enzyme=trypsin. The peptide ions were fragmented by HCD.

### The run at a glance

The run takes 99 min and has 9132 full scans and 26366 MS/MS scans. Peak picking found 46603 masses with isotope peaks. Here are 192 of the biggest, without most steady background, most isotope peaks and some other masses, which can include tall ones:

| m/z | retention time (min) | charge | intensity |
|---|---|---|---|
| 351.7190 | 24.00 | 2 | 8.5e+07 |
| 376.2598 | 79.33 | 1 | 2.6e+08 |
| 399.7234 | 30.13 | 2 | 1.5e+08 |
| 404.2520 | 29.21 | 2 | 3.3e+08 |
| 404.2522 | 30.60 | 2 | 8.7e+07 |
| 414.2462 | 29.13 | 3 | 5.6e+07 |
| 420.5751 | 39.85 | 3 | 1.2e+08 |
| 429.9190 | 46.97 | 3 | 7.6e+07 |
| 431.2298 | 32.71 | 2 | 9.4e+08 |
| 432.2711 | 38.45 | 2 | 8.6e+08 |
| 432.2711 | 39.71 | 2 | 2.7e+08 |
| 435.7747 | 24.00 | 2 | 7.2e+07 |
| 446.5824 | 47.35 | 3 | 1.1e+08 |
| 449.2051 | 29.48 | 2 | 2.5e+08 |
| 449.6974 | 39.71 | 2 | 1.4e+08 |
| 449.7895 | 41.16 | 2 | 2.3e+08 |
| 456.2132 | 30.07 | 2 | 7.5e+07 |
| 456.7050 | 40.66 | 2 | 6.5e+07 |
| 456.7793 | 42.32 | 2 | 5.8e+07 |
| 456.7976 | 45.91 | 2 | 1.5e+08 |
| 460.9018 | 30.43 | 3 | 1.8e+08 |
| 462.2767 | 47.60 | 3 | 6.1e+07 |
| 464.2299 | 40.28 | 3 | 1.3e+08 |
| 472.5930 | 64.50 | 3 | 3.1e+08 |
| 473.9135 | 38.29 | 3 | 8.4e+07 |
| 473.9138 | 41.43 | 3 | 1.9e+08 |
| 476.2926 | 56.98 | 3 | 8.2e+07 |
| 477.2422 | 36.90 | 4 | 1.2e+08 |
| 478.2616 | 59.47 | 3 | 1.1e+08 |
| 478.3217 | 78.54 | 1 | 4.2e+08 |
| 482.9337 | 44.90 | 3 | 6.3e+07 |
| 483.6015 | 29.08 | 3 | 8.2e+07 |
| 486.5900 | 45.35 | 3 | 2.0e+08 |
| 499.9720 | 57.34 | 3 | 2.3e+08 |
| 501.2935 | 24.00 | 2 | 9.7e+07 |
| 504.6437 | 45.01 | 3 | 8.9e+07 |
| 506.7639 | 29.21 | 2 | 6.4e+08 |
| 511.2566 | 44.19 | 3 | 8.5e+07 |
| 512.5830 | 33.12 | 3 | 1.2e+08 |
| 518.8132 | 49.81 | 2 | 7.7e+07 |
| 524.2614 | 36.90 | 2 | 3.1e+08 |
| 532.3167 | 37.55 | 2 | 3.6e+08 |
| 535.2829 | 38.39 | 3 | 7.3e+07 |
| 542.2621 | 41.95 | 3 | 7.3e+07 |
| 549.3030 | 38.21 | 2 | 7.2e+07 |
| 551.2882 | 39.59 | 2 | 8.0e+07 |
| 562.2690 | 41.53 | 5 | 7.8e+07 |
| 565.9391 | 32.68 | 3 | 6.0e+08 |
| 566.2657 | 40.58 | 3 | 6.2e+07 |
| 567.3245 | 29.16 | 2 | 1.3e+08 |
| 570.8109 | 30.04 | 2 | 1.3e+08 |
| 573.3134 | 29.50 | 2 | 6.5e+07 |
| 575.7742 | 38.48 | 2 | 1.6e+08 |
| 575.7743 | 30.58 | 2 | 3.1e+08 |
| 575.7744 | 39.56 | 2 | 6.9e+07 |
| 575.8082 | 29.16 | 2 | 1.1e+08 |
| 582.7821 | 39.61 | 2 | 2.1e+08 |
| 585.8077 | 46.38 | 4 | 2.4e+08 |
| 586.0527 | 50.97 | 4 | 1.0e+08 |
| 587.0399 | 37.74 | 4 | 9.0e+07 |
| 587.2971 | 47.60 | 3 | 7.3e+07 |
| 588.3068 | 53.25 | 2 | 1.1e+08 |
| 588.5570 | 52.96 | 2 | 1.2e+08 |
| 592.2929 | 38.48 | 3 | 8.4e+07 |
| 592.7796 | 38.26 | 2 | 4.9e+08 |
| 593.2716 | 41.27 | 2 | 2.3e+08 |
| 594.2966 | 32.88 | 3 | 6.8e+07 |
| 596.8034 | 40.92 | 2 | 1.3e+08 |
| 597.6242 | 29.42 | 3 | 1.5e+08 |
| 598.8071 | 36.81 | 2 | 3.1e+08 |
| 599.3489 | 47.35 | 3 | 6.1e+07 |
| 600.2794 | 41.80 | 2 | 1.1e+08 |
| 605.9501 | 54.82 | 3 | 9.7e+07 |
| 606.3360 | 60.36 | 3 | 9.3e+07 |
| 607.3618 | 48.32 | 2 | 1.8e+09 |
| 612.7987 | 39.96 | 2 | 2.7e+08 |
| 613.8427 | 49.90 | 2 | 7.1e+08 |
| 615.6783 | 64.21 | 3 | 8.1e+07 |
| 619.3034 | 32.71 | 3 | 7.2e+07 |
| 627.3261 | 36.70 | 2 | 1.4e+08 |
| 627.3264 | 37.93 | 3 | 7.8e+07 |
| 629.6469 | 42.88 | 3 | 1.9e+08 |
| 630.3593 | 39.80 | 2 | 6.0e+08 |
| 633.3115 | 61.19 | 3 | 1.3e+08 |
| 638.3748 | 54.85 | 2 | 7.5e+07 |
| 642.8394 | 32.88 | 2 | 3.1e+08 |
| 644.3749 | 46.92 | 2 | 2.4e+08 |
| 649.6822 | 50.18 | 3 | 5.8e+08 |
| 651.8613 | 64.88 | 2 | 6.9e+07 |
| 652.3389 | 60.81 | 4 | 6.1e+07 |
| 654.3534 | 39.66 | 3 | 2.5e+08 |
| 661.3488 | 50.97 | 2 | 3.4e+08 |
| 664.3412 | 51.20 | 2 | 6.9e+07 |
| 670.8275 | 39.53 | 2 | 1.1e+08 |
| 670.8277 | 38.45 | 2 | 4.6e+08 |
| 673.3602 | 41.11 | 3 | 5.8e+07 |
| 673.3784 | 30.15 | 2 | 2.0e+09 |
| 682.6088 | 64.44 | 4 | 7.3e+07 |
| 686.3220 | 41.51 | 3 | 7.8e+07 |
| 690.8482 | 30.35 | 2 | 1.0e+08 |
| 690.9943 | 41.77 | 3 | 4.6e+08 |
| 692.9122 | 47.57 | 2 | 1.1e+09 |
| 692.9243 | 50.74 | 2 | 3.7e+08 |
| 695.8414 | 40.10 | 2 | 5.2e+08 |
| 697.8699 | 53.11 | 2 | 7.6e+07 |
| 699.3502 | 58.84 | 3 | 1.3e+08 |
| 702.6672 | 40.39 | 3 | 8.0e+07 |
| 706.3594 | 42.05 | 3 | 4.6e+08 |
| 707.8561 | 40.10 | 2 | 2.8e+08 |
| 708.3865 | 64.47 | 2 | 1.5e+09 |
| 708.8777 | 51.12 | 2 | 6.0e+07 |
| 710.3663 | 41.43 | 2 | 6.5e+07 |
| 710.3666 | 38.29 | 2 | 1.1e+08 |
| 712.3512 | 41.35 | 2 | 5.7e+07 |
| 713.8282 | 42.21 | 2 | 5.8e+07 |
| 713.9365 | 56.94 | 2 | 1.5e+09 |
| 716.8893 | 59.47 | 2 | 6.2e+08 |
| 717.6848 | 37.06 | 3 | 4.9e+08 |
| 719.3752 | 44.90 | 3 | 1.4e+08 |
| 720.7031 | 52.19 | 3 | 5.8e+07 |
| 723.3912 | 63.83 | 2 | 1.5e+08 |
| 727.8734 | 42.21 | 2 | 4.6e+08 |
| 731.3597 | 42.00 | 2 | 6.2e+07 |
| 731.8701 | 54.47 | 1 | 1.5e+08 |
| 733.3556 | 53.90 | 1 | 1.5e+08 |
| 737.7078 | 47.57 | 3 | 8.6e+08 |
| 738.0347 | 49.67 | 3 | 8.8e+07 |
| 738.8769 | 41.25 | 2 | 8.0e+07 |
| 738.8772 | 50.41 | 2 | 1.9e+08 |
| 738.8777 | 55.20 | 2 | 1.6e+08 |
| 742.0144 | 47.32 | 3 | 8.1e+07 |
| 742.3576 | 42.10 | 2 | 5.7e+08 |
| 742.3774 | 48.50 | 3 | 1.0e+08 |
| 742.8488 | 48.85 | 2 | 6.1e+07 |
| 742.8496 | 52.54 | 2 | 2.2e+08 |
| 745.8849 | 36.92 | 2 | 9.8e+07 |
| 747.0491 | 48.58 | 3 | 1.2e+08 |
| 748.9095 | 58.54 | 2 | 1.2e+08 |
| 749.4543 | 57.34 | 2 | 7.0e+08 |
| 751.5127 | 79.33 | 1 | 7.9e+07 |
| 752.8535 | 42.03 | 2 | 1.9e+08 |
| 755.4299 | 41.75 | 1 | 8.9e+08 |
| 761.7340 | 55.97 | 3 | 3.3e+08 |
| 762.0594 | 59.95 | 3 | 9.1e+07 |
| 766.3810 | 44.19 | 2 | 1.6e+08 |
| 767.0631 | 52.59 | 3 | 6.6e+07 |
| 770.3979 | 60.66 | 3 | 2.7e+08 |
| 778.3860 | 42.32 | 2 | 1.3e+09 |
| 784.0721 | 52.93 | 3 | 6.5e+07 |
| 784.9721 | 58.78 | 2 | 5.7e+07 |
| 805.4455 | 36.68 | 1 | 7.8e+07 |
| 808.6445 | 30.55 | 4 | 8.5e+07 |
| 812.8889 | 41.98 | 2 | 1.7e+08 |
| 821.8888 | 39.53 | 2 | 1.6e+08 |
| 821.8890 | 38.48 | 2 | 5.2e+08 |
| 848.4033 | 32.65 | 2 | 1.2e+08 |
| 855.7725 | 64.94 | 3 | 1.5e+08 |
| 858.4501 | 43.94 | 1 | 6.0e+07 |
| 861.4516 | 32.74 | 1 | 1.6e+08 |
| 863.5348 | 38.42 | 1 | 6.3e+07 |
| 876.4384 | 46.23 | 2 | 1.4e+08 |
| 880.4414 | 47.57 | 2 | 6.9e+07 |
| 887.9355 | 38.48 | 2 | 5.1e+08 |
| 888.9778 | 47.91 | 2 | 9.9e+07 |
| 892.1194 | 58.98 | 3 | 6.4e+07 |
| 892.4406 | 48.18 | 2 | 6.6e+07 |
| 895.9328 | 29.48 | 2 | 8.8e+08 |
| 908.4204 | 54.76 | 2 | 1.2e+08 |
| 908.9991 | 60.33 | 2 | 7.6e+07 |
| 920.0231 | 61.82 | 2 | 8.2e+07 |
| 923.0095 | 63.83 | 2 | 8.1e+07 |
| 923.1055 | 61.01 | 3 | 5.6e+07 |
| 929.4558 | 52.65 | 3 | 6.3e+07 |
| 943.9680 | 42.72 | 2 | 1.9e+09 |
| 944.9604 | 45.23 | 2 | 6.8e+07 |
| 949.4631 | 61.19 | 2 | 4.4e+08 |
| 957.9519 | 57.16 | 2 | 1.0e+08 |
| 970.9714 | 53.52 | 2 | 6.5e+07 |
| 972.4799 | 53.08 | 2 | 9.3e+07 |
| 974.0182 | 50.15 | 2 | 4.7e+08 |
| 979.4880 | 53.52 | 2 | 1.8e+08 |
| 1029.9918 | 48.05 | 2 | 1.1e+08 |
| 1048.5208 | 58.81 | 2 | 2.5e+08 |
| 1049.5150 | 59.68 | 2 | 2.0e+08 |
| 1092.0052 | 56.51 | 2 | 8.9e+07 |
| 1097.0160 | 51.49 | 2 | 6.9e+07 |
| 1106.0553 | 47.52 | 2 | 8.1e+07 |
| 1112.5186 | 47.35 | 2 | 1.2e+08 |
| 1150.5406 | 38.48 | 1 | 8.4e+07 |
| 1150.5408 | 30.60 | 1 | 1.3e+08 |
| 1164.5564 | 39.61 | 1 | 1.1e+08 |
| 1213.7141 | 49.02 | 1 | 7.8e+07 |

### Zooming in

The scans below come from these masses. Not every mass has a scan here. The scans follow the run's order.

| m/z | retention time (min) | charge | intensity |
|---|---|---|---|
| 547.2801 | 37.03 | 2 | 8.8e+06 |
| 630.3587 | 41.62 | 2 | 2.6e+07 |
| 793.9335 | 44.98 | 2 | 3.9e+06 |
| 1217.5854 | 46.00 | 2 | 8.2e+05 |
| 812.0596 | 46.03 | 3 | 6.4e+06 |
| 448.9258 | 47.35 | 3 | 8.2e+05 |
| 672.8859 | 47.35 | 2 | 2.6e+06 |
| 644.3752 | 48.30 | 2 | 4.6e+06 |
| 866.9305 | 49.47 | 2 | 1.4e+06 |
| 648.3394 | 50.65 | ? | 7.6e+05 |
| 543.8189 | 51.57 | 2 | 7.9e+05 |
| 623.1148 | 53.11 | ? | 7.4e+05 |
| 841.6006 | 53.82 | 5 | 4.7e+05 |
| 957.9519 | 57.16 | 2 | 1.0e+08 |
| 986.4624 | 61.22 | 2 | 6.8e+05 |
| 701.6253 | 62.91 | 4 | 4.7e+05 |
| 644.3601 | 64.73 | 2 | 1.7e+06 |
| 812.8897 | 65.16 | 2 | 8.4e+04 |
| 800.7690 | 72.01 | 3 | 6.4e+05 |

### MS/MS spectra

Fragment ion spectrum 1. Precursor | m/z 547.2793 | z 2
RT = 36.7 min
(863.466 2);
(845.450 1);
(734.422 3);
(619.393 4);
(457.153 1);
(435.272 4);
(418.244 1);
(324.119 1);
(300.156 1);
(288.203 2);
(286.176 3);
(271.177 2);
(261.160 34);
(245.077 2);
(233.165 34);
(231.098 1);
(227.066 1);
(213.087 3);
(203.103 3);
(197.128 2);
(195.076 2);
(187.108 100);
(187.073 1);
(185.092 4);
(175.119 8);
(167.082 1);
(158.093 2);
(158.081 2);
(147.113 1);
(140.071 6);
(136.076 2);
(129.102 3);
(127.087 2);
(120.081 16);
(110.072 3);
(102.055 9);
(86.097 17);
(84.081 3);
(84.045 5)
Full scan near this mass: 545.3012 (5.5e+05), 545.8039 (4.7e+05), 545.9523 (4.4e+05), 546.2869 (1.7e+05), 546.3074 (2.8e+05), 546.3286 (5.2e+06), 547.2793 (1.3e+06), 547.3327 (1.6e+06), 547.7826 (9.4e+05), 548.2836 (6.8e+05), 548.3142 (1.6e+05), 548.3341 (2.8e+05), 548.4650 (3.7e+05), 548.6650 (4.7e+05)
Identified fragments:
y1 175.119
y2 288.203
y3 435.272
y5 619.393
y6 734.422
y7 863.466
b2 231.098
y1-NH3 158.093
y2-NH3 271.177
y3-NH3 418.244
y7-H2O 845.450
b2-H2O 213.087
b4-H2O 457.153
a1 102.055
a2 203.103
DAL internal 300.156
imm. E-H2O 84.045
imm. L/I 86.097
imm. F 120.081
Candidate sequences:
1. ETEDALFLR, 99%

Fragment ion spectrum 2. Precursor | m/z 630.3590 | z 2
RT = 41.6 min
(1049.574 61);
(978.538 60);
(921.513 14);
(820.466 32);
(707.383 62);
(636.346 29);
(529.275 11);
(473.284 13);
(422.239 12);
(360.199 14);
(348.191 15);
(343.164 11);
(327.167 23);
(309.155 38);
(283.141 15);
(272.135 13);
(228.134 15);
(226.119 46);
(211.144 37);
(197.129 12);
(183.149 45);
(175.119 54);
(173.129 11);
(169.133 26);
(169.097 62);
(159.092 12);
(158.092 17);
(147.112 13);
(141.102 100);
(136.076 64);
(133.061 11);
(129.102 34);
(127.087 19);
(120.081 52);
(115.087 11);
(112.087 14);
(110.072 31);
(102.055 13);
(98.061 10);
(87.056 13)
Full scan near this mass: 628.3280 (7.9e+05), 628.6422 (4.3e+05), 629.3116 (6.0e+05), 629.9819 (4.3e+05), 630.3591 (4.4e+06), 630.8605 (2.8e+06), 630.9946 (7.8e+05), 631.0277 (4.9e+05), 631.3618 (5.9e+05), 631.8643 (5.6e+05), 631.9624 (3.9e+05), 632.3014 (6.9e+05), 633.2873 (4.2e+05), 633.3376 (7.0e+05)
Identified fragments:
y1 175.119
y3 360.199
y4 473.284
y5 636.346
y6 707.383
y7 820.466
y8 921.513
y9 978.538
y10 1049.574
b2 211.144
y1-NH3 158.092
y2-NH3 272.135
b5-H2O 422.239
a2 183.149
PA-CO internal 141.102
PA internal 169.097
PAG internal 226.119
PAGT internal 327.167
IAY internal 348.191
imm. N 87.056
imm. R-NH3 112.087
imm. Y 136.076
Candidate sequences:
1. LPAGTIAYLANR, 99%

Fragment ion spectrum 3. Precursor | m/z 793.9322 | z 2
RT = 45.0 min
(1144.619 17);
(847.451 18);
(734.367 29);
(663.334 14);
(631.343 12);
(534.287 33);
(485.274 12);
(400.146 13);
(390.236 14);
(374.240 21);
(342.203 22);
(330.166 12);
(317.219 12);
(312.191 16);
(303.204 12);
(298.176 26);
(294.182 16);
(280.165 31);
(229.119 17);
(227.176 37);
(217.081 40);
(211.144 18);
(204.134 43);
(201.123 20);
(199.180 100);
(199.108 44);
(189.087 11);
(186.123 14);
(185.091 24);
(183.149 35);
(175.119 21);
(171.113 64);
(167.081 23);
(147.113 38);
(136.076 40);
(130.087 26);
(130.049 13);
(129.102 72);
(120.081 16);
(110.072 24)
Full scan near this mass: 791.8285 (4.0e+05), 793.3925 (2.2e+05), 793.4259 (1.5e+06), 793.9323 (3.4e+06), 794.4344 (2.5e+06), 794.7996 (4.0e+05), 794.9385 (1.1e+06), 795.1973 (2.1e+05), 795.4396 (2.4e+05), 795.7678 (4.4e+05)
Identified fragments:
y1 147.113
y3 303.204
y4 390.236
y6 534.287
y7 663.334
y8 734.367
y9 847.451
y12 1144.619
b2 227.176
b3 342.203
y1-H2O 129.102
y1-NH3 130.087
a2 199.180
PSL-H2O internal 280.165
PSL internal 298.176
LDT internal 330.166
Candidate sequences:
1. ILDTPSLLAEGSSGVK, 99%

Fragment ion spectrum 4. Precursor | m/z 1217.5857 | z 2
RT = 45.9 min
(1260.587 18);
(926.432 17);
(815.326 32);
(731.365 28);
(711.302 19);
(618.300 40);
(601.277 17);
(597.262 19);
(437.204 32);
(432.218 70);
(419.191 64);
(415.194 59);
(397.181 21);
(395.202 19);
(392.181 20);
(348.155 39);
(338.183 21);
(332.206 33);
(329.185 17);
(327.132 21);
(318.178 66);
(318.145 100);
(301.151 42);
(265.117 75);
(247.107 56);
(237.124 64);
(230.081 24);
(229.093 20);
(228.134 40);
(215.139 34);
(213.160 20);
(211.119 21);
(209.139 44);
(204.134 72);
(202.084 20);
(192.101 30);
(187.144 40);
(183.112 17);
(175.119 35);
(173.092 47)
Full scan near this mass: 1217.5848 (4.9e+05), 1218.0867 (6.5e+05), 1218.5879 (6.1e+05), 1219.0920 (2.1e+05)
Identified fragments:
y2 204.134
y3 318.178
y4 432.218
y5 618.300
b2 173.092
b4 437.204
b12 1260.587
y3-NH3 301.151
y4-NH3 415.194
y5-NH3 601.277
b3-H2O 318.145
b4-H2O 419.191
TL-CO internal 187.144
NS internal 202.084
VL internal 213.160
TL internal 215.139
LN internal 228.134
NN internal 229.093
TY-CO internal 237.124
TY-H2O internal 247.107
TY internal 265.117
TLN internal 329.185
TVH internal 338.183
GTVH internal 395.202
Candidate sequences:
1. ATYTLNSDGTVHVLNETWNNGK, 90%

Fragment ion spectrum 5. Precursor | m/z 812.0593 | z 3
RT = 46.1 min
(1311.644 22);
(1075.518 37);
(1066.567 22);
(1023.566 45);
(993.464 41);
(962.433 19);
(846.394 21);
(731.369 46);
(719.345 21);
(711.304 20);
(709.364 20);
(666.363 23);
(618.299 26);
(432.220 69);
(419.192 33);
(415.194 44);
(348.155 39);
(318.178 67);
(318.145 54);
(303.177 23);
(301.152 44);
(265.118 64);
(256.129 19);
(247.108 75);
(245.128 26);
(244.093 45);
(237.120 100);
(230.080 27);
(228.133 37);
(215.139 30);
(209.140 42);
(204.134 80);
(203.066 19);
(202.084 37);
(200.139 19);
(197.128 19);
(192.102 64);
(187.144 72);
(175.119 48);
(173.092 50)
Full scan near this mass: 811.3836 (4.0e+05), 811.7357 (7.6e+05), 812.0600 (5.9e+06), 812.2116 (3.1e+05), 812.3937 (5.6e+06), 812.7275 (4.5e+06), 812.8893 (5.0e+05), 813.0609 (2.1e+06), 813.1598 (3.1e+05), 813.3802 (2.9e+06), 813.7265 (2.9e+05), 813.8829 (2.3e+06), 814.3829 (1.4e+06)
The same neutral mass as scan 4, at another charge and at about the same time. Recurring here: that scan's b2, y2, y3, y4 and y5.
Identified fragments:
y2 204.134
y3 318.178
y4 432.220
y5 618.299
y6 719.345
y8 962.433
y9 1075.518
y11 1311.644
b2 173.092
y3-NH3 301.152
y4-NH3 415.194
b3-H2O 318.145
b4-H2O 419.192
b18-NH3++ 993.464
Candidate sequences:
1. ATYTLNSDGTVHVLNETWNNGK, 90%

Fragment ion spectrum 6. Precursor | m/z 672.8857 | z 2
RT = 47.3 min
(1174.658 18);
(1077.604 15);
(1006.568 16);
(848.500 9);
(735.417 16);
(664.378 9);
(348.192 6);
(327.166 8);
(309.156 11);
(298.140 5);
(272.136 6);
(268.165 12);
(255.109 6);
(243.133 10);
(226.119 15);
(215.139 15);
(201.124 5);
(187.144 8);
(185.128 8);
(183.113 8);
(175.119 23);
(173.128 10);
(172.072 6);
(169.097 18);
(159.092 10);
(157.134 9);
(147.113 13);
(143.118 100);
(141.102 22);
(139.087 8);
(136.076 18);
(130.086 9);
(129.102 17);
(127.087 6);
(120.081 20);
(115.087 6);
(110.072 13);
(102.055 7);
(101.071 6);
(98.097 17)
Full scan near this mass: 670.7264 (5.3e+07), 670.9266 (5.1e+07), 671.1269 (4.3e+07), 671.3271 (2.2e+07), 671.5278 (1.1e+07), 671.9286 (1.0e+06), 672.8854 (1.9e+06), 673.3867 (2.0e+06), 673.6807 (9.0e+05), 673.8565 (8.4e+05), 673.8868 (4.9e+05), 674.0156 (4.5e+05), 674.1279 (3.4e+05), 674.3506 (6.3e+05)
Identified fragments:
y1 175.119
y5 664.378
y6 735.417
y7 848.500
y9 1006.568
y10 1077.604
y11 1174.658
b2 268.165
y2-NH3 272.136
a1 143.118
PA-CO internal 141.102
IA-CO internal 157.134
PA internal 169.097
IA internal 185.128
TI-CO internal 187.144
TI internal 215.139
PAG internal 226.119
PAGT internal 327.166
IAY internal 348.192
imm. Y 136.076
Candidate sequences:
1. [+57.0215]-LPAGTIAYLVNR, 85%
2. anything else, 15%

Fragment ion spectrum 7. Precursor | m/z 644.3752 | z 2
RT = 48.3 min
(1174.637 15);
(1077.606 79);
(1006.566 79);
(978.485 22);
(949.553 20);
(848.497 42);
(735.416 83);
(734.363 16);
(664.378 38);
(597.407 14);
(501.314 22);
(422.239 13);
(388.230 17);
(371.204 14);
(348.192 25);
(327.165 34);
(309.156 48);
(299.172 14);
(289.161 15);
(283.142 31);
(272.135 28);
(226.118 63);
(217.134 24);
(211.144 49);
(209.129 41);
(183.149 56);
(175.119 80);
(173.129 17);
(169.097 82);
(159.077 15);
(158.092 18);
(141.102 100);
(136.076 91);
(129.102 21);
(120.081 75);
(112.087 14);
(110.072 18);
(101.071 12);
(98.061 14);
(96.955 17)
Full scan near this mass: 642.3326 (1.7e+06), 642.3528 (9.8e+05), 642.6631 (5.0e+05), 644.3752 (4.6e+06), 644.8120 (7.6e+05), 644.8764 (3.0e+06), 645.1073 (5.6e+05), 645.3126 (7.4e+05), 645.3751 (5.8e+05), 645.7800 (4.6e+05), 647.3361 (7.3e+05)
Against scan 6, the neutral mass is about 57.02 Da lighter. Recurring here: scan 6's y1, y5, y6, y7, y9 and y10. Shifted by that mass: scan 6's b2 to 211.144.
Identified fragments:
y1 175.119
y2 289.161
y3 388.230
y4 501.314
y5 664.378
y6 735.416
y7 848.497
y8 949.553
y9 1006.566
y10 1077.606
b2 211.144
y1-NH3 158.092
y2-NH3 272.135
y3-NH3 371.204
b5-H2O 422.239
a2 183.149
PA-CO internal 141.102
GT internal 159.077
PA internal 169.097
PAG internal 226.118
PAGT internal 327.165
IAY internal 348.192
imm. R-NH3 112.087
imm. Y 136.076
Candidate sequences:
1. LPAGTIAYLVNR, 99%

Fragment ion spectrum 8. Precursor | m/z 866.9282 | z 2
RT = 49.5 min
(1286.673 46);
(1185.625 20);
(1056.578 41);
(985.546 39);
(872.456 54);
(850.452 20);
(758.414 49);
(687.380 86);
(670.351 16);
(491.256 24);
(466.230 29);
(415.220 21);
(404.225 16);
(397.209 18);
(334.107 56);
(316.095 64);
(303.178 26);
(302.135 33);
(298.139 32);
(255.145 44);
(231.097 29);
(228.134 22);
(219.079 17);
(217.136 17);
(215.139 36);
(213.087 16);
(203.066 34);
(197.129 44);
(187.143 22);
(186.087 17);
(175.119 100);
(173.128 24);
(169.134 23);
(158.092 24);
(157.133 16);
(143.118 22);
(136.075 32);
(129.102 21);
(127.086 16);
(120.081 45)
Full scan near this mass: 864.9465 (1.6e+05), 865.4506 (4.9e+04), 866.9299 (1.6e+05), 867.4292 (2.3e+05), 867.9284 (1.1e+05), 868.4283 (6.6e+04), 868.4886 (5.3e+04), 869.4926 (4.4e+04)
Identified fragments:
y1 175.119
y2 303.178
y3 404.225
y4 491.256
y6 687.380
y7 758.414
y8 872.456
y9 985.546
y10 1056.578
y11 1185.625
y12 1286.673
b2 203.066
b3 334.107
y1-NH3 158.092
y6-NH3 670.351
b3-H2O 316.095
PV-CO internal 169.134
NA internal 186.087
IT-CO internal 187.143
PV internal 197.129
TE-H2O internal 213.087
IT internal 215.139
SM internal 219.079
LN internal 228.134
TE internal 231.097
TEA internal 302.135
ITEA internal 415.220
Candidate sequences:
1. DSMITEALNAPVSTQR, 99%

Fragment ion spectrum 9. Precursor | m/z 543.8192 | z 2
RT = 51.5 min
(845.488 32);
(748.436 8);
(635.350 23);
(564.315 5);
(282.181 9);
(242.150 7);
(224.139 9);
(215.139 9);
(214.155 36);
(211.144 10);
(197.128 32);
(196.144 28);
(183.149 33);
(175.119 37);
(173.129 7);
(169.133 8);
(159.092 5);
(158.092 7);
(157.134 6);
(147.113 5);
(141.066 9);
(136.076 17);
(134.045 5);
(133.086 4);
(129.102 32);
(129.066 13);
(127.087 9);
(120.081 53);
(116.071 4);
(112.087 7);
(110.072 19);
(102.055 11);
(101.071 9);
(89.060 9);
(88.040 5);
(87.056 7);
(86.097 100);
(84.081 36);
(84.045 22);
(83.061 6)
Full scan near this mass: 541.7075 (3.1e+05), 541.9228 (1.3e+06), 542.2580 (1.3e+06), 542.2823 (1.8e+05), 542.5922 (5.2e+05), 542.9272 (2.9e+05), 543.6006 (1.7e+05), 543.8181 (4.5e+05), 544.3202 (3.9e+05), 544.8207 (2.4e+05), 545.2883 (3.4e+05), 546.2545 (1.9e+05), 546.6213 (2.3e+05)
Identified fragments:
y1 175.119
y4 564.315
y5 635.350
y6 748.436
y7 845.488
b2 242.150
y1-NH3 158.092
b2-H2O 224.139
a1 101.071
a2 214.155
LP-CO internal 183.149
LP internal 211.144
PIA internal 282.181
imm. E-H2O 84.045
imm. L/I 86.097
imm. E 102.055
imm. R-NH3 112.087
imm. F 120.081
Candidate sequences:
1. QLPIAFLER, 50%
2. QIPIAFLER, 50%

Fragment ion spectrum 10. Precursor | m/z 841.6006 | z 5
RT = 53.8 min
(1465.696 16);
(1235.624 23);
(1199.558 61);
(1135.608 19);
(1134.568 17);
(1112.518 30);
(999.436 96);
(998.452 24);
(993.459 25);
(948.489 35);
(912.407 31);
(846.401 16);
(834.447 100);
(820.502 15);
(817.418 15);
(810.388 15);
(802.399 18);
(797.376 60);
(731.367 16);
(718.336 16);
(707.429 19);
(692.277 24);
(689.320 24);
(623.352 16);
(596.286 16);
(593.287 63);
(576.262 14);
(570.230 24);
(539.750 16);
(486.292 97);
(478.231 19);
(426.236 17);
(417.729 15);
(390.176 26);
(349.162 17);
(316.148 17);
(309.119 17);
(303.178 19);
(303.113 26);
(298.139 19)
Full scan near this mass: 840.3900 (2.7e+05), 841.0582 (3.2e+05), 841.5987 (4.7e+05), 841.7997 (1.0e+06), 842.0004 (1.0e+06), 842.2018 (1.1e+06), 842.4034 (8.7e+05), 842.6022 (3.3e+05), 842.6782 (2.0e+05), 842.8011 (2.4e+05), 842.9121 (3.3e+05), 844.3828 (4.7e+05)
Identified fragments:
y4 486.292
y5 623.352
y7 834.447
y7++ 417.729
y8 948.489
y9 1134.568
y10 1235.624
y12 1465.696
b3 390.176
b18+++ 718.336
y5-H2O++ 303.178
y7-NH3 817.418
VES-H2O internal 298.139
VES internal 316.148
PNH internal 349.162
Candidate sequences:
1. FNQC[+57.0215]QLDTIN[+0.9840]ALEPDHRVESEAGLTETWNPNHPELK, 15%
2. FNQC[+57.0215]Q[+0.9840]LDTINALEPDHRVESEAGLTETWNPNHPELK, 10%
3. FNQC[+57.0215]QLDTINALEPDHR[+0.9840]VESEAGLTETWNPNHPELK, 5%
4. FNQC[+57.0215]QLDTINALEPDHRVESEAGLTETWNPNHPELK picked at isotope +1, 5%
5. anything else, 65%

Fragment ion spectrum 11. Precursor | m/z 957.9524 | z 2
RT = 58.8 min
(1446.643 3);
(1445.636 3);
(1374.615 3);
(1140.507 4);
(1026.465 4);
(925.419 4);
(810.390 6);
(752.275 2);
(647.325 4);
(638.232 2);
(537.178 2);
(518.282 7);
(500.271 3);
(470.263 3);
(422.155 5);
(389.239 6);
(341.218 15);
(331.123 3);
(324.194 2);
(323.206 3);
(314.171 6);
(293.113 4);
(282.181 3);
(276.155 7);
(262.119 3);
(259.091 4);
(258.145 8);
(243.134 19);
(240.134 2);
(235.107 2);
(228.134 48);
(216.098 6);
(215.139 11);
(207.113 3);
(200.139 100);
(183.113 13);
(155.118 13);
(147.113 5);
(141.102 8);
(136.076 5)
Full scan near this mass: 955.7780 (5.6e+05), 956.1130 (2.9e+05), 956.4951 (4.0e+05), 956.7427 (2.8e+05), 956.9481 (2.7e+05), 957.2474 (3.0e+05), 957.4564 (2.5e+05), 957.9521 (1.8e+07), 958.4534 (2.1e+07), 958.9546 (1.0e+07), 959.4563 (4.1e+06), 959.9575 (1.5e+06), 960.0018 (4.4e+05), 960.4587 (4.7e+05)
Identified fragments:
y1 147.113
y2 276.155
y3 389.239
y4 518.282
y5 647.325
y6 810.390
y7 925.419
y8 1026.465
y9 1140.507
y11 1374.615
y12 1445.636
b2 228.134
b3 341.218
b4 470.263
y2-H2O 258.145
y4-H2O 500.271
b3-H2O 323.206
b3-NH3 324.194
a2 200.139
SF-CO internal 207.113
LE-CO internal 215.139
NT internal 216.098
SF internal 235.107
LE internal 243.134
EE internal 259.091
FN internal 262.119
YE internal 293.113
LEA internal 314.171
NTD internal 331.123
YEE internal 422.155
imm. Y 136.076
y12 isotope 1446.643
Candidate sequences:
1. NILEASFNTDYEEIEK, 99%

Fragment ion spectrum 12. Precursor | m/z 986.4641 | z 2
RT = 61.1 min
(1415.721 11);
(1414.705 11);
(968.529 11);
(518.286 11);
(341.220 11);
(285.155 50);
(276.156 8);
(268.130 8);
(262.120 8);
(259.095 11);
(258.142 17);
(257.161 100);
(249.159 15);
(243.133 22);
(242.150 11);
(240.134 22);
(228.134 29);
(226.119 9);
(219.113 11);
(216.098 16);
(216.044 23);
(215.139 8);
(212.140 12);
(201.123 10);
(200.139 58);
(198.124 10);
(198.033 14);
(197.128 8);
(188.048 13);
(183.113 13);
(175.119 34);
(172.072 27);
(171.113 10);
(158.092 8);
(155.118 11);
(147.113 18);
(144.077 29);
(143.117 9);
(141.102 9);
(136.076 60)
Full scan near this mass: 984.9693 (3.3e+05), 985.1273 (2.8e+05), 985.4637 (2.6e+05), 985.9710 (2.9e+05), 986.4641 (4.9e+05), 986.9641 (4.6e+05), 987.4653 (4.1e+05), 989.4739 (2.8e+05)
Identified fragments: none
Candidate sequences: unassigned

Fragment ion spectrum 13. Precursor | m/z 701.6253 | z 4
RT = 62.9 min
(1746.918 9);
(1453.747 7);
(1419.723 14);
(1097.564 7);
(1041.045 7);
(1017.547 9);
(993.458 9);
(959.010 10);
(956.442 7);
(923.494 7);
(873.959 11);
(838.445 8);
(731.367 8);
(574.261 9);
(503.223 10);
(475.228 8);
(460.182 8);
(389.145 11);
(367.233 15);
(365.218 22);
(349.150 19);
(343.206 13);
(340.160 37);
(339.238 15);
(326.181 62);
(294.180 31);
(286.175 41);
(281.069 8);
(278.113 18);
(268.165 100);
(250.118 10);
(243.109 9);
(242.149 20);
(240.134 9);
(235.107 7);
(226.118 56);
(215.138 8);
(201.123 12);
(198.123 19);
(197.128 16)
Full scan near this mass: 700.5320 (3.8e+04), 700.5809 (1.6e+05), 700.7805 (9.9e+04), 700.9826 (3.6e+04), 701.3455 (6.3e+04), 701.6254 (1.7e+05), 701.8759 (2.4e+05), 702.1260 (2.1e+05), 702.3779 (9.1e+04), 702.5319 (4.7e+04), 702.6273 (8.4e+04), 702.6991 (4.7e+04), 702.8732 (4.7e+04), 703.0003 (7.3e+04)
Identified fragments:
y2 294.180
y3 365.218
y8 1017.547
y12 1419.723
y14++ 838.445
y15 1746.918
y15++ 873.959
y16++ 923.494
y17++ 959.010
y19++ 1097.564
b3 286.175
b3-H2O 268.165
b4-H2O 367.233
VP internal 197.128
PQ-CO internal 198.123
TV internal 201.123
LT internal 215.138
PQ internal 226.118
YA internal 235.107
AVA internal 242.149
QN internal 243.109
NY-CO internal 250.118
NY internal 278.113
PQN internal 340.160
NYA internal 349.150
PQNY internal 503.223
PQNYA internal 574.261
Candidate sequences:
1. ALTVPQNYAVAAK[+57.0215]SLSDRFSYVAFK, 40%
2. anything else, 60%

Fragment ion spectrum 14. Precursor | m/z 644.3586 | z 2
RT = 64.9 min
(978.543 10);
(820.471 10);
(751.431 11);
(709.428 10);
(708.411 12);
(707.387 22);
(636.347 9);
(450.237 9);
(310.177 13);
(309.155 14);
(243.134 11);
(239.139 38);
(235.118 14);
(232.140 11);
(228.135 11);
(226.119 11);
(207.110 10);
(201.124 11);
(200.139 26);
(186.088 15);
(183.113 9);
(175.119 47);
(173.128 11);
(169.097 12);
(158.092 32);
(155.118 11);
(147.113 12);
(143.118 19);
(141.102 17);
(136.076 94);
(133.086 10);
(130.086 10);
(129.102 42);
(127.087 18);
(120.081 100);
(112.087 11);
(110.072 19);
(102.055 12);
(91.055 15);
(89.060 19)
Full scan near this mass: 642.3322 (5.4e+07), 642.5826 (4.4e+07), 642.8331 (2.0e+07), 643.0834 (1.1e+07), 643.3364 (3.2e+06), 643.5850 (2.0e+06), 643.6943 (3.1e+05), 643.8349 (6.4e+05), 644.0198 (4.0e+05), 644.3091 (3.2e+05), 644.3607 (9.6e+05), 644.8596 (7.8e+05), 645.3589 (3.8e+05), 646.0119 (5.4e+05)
Relative to scan 2, the neutral mass is about 28.00 Da heavier. Shared peaks include that scan's y1, y5, y6, y7 and y9. Moved by the same mass: that scan's b2 to 239.139.
Identified fragments:
y1 175.119
y5 636.347
y6 707.387
y7 820.471
y9 978.543
b2 239.139
b3 310.177
y1-NH3 158.092
b5-H2O 450.237
PAG internal 226.119
imm. R-NH3 112.087
imm. Y 136.076
Candidate sequences:
1. [+27.9949]-LPAGTIAYLANR, 85%
2. anything else, 15%

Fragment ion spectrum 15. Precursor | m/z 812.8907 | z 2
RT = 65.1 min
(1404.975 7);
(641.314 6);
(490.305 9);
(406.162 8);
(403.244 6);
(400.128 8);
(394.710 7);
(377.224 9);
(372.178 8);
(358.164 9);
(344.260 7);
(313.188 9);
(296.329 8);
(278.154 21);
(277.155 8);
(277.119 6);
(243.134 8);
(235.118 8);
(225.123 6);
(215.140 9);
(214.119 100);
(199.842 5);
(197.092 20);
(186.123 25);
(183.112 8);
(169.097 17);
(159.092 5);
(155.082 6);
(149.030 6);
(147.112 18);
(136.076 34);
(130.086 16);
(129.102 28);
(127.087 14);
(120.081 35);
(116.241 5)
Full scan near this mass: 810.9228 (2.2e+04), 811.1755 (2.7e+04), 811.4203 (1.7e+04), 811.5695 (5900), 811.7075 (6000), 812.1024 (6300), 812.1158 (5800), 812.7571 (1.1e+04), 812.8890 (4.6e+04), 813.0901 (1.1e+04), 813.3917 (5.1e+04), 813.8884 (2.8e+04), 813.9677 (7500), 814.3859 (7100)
Identified fragments:
y1 147.112
y2 278.154
y3 377.224
y4 490.305
b2 214.119
b3 313.188
y1-H2O 129.102
y1-NH3 130.086
b2-NH3 197.092
a2 186.123
EL-CO internal 215.140
EL-H2O internal 225.123
EL internal 243.134
FE internal 277.119
EEL internal 372.178
FEE internal 406.162
imm. F 120.081
Candidate sequences:
1. VNVEQC[+57.0215]FEELVMK, 99%

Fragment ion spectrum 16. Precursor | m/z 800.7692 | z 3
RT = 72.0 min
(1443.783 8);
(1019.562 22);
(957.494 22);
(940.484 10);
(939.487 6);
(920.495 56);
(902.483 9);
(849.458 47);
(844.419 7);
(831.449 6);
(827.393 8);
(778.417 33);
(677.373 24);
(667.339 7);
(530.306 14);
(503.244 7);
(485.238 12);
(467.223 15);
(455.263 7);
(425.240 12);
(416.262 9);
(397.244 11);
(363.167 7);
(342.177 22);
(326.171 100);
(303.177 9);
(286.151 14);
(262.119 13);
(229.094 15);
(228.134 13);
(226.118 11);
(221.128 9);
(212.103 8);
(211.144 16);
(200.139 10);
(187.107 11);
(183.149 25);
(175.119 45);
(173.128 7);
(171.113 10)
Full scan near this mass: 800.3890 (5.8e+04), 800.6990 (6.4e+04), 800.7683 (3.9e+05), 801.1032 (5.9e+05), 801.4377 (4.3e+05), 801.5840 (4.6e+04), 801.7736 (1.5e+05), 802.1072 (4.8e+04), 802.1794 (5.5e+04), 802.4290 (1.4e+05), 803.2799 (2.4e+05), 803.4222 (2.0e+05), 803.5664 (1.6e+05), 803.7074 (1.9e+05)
Identified fragments:
y1 175.119
y2 303.177
y3 416.262
y4 530.306
y5 677.373
y6 778.417
y7 849.458
y7++ 425.240
y8 920.495
y9 1019.562
y13 1443.783
b6 503.244
b9 844.419
b10 957.494
y2-NH3 286.151
y7-H2O 831.449
y8-H2O 902.483
b3-H2O 212.103
b6-H2O 485.238
b9-NH3 827.393
b10-H2O 939.487
b10-NH3 940.484
VA internal 171.113
LP-CO internal 183.149
SV internal 187.107
IN-CO internal 200.139
LP internal 211.144
IN internal 228.134
NN internal 229.094
FN internal 262.119
PLD internal 326.171
INN internal 342.177
TFN internal 363.167
INNL internal 455.263
Candidate sequences:
1. AGTSSVINNLPLDVVAATFNLQR, 99%

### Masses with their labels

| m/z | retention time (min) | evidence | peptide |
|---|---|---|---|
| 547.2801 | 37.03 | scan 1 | ETEDALFLR |
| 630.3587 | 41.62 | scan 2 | LPAGTIAYLANR |
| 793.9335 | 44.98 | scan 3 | ILDTPSLLAEGSSGVK |
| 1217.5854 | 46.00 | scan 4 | ATYTLNSDGTVHVLNETWNNGK |
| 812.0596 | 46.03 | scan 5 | ATYTLNSDGTVHVLNETWNNGK |
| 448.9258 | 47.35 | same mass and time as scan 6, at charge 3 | [+57.0215]-LPAGTIAYLVNR |
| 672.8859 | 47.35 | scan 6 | [+57.0215]-LPAGTIAYLVNR |
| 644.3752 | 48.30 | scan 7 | LPAGTIAYLVNR |
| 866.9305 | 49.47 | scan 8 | DSMITEALNAPVSTQR |
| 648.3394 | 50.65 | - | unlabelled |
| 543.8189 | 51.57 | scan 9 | QLPIAFLER (I or L uncertain) |
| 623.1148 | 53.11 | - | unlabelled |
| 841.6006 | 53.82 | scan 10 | FNQC[+57.0215]QLDTIN[+0.9840]ALEPDHRVESEAGLTETWNPNHPELK (only a guess) |
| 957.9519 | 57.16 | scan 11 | NILEASFNTDYEEIEK |
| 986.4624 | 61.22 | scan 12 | unlabelled |
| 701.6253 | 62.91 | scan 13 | ALTVPQNYAVAAK[+57.0215]SLSDRFSYVAFK (only a guess) |
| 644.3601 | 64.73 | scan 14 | [+27.9949]-LPAGTIAYLANR |
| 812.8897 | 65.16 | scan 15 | VNVEQC[+57.0215]FEELVMK |
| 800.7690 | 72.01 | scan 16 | AGTSSVINNLPLDVVAATFNLQR |